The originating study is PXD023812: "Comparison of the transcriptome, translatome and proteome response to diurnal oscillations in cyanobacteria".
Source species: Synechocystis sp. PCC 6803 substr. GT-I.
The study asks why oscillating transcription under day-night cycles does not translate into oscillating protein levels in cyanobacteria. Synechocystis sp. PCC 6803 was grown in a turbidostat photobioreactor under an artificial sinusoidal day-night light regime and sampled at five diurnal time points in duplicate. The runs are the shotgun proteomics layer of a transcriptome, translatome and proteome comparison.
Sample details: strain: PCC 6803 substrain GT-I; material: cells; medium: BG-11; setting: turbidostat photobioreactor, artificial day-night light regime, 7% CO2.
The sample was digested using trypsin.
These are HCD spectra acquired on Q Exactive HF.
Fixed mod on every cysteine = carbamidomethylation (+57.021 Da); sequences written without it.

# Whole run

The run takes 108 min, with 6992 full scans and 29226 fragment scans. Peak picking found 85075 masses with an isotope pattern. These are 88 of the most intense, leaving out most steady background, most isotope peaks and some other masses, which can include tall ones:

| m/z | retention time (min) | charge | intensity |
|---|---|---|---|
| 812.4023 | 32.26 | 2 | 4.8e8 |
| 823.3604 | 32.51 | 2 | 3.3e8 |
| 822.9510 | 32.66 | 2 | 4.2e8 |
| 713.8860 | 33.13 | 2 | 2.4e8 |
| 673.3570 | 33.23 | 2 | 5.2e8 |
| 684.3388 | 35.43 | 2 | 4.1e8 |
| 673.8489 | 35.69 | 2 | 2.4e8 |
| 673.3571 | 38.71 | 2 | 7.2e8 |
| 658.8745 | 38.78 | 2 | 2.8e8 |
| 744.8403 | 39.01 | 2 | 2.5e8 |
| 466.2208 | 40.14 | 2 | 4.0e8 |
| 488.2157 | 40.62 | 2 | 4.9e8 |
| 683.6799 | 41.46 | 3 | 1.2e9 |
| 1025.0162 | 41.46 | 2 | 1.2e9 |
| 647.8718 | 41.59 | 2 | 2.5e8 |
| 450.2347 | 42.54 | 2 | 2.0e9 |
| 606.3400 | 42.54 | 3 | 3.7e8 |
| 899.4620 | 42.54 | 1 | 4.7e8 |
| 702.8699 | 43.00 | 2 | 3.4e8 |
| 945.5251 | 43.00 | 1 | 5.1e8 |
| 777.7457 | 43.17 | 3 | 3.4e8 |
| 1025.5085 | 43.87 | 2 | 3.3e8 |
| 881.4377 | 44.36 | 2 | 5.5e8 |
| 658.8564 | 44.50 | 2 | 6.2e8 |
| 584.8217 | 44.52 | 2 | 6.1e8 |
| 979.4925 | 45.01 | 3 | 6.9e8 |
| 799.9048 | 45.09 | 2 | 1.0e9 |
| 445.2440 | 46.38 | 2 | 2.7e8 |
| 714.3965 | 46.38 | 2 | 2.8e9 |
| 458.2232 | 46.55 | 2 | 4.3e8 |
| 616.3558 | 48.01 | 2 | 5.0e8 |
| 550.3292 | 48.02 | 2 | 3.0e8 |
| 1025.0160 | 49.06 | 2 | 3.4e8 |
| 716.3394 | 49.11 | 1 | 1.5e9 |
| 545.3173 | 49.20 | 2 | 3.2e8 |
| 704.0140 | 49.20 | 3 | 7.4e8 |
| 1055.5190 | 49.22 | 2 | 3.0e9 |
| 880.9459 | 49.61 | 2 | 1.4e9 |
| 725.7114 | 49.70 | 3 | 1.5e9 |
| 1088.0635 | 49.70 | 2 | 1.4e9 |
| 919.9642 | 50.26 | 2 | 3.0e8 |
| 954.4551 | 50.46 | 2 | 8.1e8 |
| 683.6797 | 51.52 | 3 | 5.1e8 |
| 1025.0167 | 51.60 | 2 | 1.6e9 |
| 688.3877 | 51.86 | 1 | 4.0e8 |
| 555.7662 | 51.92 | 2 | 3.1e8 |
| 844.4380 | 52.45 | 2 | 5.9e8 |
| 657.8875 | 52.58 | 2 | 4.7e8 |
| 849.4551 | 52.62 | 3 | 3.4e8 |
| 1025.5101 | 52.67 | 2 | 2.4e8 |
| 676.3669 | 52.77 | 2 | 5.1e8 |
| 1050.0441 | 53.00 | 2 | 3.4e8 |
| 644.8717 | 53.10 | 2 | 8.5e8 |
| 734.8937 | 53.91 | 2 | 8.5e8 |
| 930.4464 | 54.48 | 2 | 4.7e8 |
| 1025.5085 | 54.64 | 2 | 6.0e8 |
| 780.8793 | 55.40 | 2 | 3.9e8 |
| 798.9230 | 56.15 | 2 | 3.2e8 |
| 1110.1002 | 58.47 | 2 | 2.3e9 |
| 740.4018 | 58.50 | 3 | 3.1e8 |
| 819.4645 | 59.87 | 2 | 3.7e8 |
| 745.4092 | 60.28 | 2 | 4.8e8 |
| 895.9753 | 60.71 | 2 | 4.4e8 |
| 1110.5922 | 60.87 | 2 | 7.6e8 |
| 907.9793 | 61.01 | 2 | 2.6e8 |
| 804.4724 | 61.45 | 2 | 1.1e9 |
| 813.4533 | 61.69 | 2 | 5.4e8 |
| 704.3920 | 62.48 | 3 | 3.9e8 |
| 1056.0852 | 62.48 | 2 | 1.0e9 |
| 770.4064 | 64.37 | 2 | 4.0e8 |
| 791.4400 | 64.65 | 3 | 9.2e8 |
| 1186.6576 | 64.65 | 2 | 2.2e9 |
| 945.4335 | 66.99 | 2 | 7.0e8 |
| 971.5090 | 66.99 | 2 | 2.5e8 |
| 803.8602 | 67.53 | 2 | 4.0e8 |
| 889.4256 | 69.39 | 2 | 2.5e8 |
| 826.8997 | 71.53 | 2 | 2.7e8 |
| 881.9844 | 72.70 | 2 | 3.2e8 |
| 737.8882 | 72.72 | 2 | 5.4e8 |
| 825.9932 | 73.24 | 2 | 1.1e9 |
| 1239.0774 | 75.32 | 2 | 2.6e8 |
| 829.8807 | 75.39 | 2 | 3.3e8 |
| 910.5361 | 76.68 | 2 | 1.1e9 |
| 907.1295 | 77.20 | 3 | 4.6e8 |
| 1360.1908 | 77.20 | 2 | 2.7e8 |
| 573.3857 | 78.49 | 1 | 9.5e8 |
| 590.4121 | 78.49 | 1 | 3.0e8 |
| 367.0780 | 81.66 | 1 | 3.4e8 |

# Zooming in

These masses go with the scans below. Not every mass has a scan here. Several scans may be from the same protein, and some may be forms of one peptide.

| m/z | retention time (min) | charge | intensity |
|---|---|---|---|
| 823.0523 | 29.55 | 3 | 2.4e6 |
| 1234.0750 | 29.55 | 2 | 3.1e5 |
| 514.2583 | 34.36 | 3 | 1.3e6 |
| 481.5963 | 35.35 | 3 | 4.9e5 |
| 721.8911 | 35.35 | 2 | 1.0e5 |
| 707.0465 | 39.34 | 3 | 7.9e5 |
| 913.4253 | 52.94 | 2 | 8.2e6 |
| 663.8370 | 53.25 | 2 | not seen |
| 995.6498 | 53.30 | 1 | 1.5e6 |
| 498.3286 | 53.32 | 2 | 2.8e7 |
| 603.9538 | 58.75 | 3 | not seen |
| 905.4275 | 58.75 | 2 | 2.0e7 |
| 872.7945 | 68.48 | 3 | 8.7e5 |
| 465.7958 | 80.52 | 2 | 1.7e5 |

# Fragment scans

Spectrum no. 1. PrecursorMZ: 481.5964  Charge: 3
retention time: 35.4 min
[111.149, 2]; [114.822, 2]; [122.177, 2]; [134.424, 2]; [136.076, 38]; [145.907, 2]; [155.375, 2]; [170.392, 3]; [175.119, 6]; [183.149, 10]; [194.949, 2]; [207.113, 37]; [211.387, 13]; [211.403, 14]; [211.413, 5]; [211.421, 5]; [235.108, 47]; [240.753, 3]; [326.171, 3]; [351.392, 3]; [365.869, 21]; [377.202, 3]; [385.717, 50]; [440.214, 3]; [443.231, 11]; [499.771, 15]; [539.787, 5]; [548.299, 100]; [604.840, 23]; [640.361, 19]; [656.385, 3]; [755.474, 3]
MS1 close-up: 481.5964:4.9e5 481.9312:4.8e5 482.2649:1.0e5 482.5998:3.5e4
Peak assignments: 175.119: y1 | 656.385: y5 | 385.717: y6(2+) | 443.231: y7(2+) | 499.771: y8(2+) | 548.299: y9(2+) | 365.869: y9(3+) | 604.840: y10(2+) | 640.361: y11(2+) | 235.108: b2 | 377.202: y6-NH3(2+) | 539.787: y9-NH3(2+) | 207.113: a2 | 326.171: int PID | 440.214: int PIDN | 136.076: imm Y
Proposed sequence: YALPIDNPEVRR [0.99]

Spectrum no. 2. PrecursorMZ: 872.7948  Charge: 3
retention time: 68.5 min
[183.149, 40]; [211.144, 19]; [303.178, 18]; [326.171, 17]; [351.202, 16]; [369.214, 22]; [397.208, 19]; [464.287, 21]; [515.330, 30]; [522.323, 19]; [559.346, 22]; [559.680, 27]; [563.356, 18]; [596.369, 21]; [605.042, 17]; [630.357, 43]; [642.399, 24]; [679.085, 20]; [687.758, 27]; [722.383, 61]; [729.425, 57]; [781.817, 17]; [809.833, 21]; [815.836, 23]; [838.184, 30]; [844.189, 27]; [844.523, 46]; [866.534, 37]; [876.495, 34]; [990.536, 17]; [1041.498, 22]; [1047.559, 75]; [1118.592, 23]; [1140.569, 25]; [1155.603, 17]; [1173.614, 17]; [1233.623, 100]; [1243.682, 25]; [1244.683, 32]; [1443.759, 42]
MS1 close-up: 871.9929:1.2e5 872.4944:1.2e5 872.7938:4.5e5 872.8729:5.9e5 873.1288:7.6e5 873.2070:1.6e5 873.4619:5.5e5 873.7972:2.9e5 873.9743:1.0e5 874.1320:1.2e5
Peak assignments: 303.178: y2 | 515.330: y4 | 630.357: y5 | 729.425: y6 | 876.495: y7 | 990.536: y8 | 1047.559: y9 | 1118.592: y10 | 1233.623: y11 | 1443.759: y13 | 722.383: y13(2+) | 369.214: b4 | 1173.614: b12 | 351.202: b4-H2O | 464.287: b5-H2O | 563.356: b6-H2O | 1155.603: b12-H2O | 183.149: int PL-CO | 211.144: int PL | 326.171: int PIN[+0.9840] | 397.208: int APIN[+0.9840]
Proposed sequence: GPLTIVVDGYSAPIN[+0.9840]AGNFVDLVQR [0.40]

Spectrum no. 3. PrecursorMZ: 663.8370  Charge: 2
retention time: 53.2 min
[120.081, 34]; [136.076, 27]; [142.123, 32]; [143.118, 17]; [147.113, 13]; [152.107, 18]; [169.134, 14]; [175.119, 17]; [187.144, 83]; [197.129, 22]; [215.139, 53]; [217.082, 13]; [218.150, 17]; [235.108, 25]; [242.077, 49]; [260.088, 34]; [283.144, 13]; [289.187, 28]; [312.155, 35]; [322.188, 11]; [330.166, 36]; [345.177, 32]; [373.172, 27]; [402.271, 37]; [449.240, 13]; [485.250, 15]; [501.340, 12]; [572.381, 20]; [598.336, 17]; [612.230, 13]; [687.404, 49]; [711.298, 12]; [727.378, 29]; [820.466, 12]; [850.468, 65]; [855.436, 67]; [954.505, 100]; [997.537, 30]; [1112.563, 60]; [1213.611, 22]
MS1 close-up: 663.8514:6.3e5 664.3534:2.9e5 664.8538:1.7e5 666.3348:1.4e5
Peak assignments: 175.119: y1 | 322.188: y2 | 485.250: y3 | 598.336: y4 | 727.378: y5 | 855.436: y6 | 954.505: y7 | 260.088: b3 | 373.172: b4 | 242.077: b3-H2O | 345.177: a4 | 120.081: imm F | 136.076: imm Y
Proposed sequence: DSGIVQELYFR [0.99]

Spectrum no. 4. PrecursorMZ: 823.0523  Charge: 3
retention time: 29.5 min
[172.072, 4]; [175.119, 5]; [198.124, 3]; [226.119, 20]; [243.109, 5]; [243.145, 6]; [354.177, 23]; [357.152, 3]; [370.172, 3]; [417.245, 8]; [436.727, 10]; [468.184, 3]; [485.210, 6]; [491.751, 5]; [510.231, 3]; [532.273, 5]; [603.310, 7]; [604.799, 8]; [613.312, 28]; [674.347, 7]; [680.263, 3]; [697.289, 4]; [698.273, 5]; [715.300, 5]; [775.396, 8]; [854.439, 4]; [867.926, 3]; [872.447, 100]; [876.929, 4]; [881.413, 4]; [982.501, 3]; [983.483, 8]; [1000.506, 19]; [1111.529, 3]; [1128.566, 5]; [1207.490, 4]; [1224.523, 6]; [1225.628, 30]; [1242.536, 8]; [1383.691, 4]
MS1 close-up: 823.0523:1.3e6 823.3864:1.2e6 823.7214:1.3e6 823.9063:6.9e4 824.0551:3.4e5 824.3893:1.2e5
Peak assignments: 175.119: y1 | 417.245: y3 | 532.273: y4 | 603.310: y5 | 674.347: y6 | 775.396: y7 | 872.447: y8 | 436.727: y8(2+) | 1000.506: y9 | 1128.566: y10 | 1225.628: y11 | 613.312: y11(2+) | 1383.691: y13 | 876.929: y17(2+) | 172.072: b2 | 243.109: b3 | 357.152: b4 | 485.210: b5 | 715.300: b7 | 1242.536: b13 | 854.439: y8-H2O | 982.501: y9-H2O | 983.483: y9-NH3 | 491.751: y9-H2O(2+) | 1111.529: y10-NH3 | 604.799: y11-NH3(2+) | 867.926: y17-H2O(2+) | 468.184: b5-NH3 | 697.289: b7-H2O | 698.273: b7-NH3 | 1224.523: b13-H2O | 198.124: int PQ-CO | 226.119: int PQ | 354.177: int PQQ | 370.172: int GPSQ
Proposed sequence: GNANQTEGPSQGTPQQPTAADLER [0.99]

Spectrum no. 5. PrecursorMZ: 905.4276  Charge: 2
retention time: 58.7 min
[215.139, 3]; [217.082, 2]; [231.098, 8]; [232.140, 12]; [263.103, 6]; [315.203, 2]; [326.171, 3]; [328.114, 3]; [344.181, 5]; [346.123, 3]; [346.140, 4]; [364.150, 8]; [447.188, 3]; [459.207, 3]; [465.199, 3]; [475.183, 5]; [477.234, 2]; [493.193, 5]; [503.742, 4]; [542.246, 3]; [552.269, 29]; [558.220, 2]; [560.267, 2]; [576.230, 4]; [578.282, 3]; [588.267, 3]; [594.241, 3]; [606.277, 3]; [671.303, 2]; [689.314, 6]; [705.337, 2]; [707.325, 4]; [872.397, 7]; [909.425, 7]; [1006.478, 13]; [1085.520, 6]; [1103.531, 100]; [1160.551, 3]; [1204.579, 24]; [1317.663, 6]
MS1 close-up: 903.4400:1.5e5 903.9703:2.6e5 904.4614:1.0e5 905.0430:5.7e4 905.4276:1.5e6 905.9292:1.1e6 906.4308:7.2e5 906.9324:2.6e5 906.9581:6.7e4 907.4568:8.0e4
Peak assignments: 232.140: y2 | 705.337: y6 | 909.425: y8 | 1006.478: y9 | 503.742: y9(2+) | 1103.531: y10 | 552.269: y10(2+) | 1204.579: y11 | 1317.663: y12 | 263.103: b2 | 364.150: b3 | 493.193: b4 | 606.277: b5 | 707.325: b6 | 1085.520: y10-H2O | 346.140: b3-H2O | 475.183: b4-H2O | 588.267: b5-H2O | 689.314: b6-H2O | 465.199: a4 | 578.282: a5 | 215.139: int LT | 217.082: int DT | 231.098: int TE | 326.171: int TEL-H2O | 328.114: int DTE-H2O | 344.181: int TEL | 346.123: int DTE | 459.207: int DTEL
Proposed sequence: FDTELTPPGFNLMDGR [0.99]

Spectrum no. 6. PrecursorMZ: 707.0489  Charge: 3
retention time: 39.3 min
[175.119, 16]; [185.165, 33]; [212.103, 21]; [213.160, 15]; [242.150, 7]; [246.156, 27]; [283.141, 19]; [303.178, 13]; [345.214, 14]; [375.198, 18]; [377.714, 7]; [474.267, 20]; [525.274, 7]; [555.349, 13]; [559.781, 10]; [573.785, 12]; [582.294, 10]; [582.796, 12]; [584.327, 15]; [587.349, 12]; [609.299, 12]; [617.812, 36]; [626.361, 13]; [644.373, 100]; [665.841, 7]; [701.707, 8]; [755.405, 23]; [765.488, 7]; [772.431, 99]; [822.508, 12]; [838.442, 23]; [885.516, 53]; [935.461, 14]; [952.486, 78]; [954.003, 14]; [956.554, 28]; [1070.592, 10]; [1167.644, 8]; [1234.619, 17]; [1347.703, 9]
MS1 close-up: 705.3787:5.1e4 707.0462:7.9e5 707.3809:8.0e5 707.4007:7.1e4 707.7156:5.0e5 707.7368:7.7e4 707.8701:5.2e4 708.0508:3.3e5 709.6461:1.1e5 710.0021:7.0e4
Peak assignments: 175.119: y1 | 246.156: y2 | 375.198: y3 | 474.267: y4 | 587.349: y5 | 644.373: y6 | 772.431: y7 | 885.516: y8 | 956.554: y9 | 1070.592: y10 | 1167.644: y11 | 584.327: y11(2+) | 213.160: b2 | 626.361: b5 | 838.442: b7 | 952.486: b8 | 525.274: b9(2+) | 582.294: b10(2+) | 1234.619: b11 | 617.812: b11(2+) | 1347.703: b12 | 755.405: y7-NH3 | 377.714: y7-H2O(2+) | 935.461: b8-NH3 | 573.785: b10-NH3(2+) | 609.299: b11-NH3(2+) | 665.841: b12-NH3(2+) | 185.165: a2 | 212.103: int NP | 242.150: int LQ | 283.141: int PNA | 582.796: b10(2+)+i
Proposed sequence: VLQREPDNPNALQGLVEAR [0.99]
Probable co-eluting peptide: IVDTANRTNAAAVGPIPLPTK [z=3] - 345.214: y3 | 555.349: y5 | 765.488: y7 | 822.508: y8

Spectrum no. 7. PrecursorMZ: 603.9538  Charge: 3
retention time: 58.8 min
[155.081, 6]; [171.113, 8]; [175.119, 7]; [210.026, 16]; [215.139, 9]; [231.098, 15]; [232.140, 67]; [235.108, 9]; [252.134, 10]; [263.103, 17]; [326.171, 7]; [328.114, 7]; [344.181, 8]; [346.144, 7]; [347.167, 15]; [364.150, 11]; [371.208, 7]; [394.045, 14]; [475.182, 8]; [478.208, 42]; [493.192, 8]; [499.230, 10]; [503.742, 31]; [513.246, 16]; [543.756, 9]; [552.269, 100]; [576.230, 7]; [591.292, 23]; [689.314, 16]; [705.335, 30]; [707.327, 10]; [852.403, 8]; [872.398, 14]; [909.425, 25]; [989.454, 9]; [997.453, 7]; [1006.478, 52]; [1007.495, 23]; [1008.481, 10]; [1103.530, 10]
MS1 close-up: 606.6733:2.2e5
Same neutral mass as scan 5, in a different charge state and at about the same time. The peaks in common include that scan's b6, y2, y6, y8, y9, y9(2+), y10 and y10(2+).
Peak assignments: 175.119: y1 | 232.140: y2 | 347.167: y3 | 478.208: y4 | 591.292: y5 | 705.335: y6 | 852.403: y7 | 909.425: y8 | 1006.478: y9 | 503.742: y9(2+) | 1103.530: y10 | 552.269: y10(2+) | 263.103: b2 | 364.150: b3 | 493.192: b4 | 707.327: b6 | 989.454: y9-NH3 | 543.756: y10-NH3(2+) | 346.144: b3-H2O | 475.182: b4-H2O | 689.314: b6-H2O | 235.108: a2 | 155.081: int PG | 215.139: int LT | 231.098: int TE | 252.134: int PPG | 326.171: int TEL-H2O | 344.181: int TEL | 513.246: int PPGFN
Proposed sequence: FDTELTPPGFNLMDGR [0.99]

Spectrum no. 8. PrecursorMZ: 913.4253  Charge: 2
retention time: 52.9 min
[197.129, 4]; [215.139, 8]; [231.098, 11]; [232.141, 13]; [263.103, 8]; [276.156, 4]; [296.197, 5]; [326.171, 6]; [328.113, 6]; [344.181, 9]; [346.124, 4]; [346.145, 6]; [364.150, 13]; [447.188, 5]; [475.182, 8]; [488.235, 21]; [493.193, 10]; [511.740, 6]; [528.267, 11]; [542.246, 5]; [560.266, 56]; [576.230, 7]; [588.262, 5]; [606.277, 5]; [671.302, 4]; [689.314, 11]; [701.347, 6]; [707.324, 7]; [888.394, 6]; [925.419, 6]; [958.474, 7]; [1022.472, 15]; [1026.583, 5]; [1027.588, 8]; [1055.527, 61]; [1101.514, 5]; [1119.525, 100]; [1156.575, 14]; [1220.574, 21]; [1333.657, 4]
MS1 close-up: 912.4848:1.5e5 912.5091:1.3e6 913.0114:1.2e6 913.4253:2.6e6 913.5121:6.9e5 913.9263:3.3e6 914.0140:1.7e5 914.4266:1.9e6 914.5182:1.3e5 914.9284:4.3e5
Relative to scan 5, the neutral mass is about 16.00 Da heavier. Shared peaks include scan 5's b2, b3, b4, b5, b6 and y2. Moved by the same mass, divided by the ion's charge: scan 5's y8 to 925.419, y9 to 1022.472, y9(2+) to 511.740, y10 to 1119.525, y10(2+) to 560.266.
Peak assignments: 232.141: y2 | 925.419: y8 | 1022.472: y9 | 511.740: y9(2+) | 1119.525: y10 | 560.266: y10(2+) | 1220.574: y11 | 1333.657: y12 | 263.103: b2 | 364.150: b3 | 493.193: b4 | 606.277: b5 | 707.324: b6 | 958.474: y9-CH4SO | 1055.527: y10-CH4SO | 1101.514: y10-H2O | 528.267: y10-CH4SO(2+) | 1156.575: y11-CH4SO | 475.182: b4-H2O | 588.262: b5-H2O | 689.314: b6-H2O | 197.129: int LT-H2O | 215.139: int LT | 231.098: int TE | 326.171: int TEL-H2O | 328.113: int DTE-H2O | 344.181: int TEL | 346.124: int DTE
Proposed sequence: FDTELTPPGFNLM[+15.9949]DGR [0.99]

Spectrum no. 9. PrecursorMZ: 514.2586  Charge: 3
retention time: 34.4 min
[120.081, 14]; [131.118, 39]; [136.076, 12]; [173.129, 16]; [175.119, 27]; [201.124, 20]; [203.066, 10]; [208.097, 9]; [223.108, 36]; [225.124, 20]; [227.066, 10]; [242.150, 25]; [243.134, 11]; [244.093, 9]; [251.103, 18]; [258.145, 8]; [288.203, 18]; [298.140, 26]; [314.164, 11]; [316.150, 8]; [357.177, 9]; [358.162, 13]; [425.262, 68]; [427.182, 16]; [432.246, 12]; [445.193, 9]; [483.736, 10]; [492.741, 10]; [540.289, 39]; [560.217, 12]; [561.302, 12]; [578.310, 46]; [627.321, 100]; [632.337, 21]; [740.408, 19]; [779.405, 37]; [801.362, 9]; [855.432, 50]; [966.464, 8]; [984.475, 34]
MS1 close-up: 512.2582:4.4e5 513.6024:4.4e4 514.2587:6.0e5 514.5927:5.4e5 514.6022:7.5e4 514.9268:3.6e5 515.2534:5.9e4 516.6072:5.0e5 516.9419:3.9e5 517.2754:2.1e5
Peak assignments: 175.119: y1 | 288.203: y2 | 425.262: y3 | 540.289: y4 | 627.321: y5 | 314.164: y5(2+) | 740.408: y6 | 855.432: y7 | 984.475: y8 | 492.741: y8(2+) | 242.150: b2 | 357.177: b3 | 801.362: b7 | 966.464: y8-H2O | 483.736: y8-H2O(2+) | 225.124: b2-NH3 | 427.182: b4-NH3 | 173.129: int SL-CO | 201.124: int SL | 203.066: int DS | 243.134: int LE | 244.093: int QD | 298.140: int DSL-H2O | 316.150: int DSL | 358.162: int LED | 445.193: int DSLE
Proposed sequence: LQDSLEDISN[+0.9840]HIR [0.99]

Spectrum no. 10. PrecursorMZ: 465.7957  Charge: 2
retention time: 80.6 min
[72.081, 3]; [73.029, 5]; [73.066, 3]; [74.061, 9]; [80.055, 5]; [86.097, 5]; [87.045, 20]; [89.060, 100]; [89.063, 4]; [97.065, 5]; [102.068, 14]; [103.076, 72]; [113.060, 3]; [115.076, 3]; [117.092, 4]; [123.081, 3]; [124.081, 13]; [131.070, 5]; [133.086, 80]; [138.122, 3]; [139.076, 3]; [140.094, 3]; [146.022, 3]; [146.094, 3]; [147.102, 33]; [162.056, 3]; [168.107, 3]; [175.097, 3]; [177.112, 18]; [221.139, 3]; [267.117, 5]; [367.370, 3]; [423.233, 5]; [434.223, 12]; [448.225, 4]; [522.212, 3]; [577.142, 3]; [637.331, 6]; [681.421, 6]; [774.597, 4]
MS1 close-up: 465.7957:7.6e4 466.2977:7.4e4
Peak assignments: no ion series assigned
Proposed sequence: no peptide assigned

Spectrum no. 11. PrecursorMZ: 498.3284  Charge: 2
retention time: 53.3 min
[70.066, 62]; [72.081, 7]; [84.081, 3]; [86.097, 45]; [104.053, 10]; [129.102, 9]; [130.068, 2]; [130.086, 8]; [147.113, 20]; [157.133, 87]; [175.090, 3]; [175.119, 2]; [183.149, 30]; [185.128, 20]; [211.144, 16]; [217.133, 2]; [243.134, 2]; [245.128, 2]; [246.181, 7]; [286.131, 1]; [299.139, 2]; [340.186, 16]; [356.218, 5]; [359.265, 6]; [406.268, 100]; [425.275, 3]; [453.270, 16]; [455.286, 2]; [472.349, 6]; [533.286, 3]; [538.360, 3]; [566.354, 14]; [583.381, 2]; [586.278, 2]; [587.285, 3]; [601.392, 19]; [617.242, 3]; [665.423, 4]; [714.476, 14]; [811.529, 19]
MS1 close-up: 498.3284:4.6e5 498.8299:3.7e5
Peak assignments: 147.113: y1 | 246.181: y2 | 359.265: y3 | 472.349: y4 | 601.392: y5 | 714.476: y6 | 811.529: y7 | 406.268: y7(2+) | 185.128: b2 | 129.102: y1-H2O | 130.086: y1-NH3 | 583.381: y5-H2O | 157.133: a2 | 183.149: int IP-CO | 211.144: int IP | 243.134: int LE | 340.186: int PLE | 356.218: int LEI | 453.270: int IPLE | 455.286: int EILV | 566.354: int PLEIL | 665.423: int PLEILV | 70.066: imm P | 72.081: imm V | 84.081: imm K-NH3 | 86.097: imm L/I
Proposed sequence: AIPLEILVK [0.99]

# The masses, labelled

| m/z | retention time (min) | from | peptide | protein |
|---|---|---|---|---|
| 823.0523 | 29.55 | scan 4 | GNANQTEGPSQGTPQQPTAADLER | Sll0931 protein (P72868) |
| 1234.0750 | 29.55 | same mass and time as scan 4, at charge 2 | GNANQTEGPSQGTPQQPTAADLER | Sll0931 protein (P72868) |
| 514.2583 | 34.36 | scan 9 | LQDSLEDISN[+0.9840]HIR | sll0408 |
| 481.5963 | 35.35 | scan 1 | YALPIDNPEVRR | sll0408 |
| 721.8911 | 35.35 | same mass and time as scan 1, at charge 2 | YALPIDNPEVRR | sll0408 |
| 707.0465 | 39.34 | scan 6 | VLQREPDNPNALQGLVEAR | Sll0931 protein (P72868) |
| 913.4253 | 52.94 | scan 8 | FDTELTPPGFNLM[+15.9949]DGR | sll0408 |
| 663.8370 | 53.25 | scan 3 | DSGIVQELYFR | peptidylprolyl isomerase (Q55780) |
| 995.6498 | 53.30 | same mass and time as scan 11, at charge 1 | AIPLEILVK | sll0408 |
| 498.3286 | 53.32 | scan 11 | AIPLEILVK | sll0408 |
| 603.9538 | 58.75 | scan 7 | FDTELTPPGFNLMDGR | sll0408 |
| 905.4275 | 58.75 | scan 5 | FDTELTPPGFNLMDGR | sll0408 |
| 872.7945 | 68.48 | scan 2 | GPLTIVVDGYSAPIN[+0.9840]AGNFVDLVQR (only a guess) | sll0408, if the peptide is right |
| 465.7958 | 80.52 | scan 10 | unknown | - |

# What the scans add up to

- Scans 1, 5, 7, 8, 9 and 11: 4 peptides of Putative thylakoid lumen peptidyl-prolyl cis-trans isomerase sll0408 (sll0408, Q55118). These scans cover residues 65-89, 264-272 and 324-339 of its 379 residues. Scan 2 may belong here too.
- Scans 4 and 6: 2 peptides of Sll0931 protein (sll0931, P72868). These scans cover residues 34-57 and 68-86 of its 156 residues.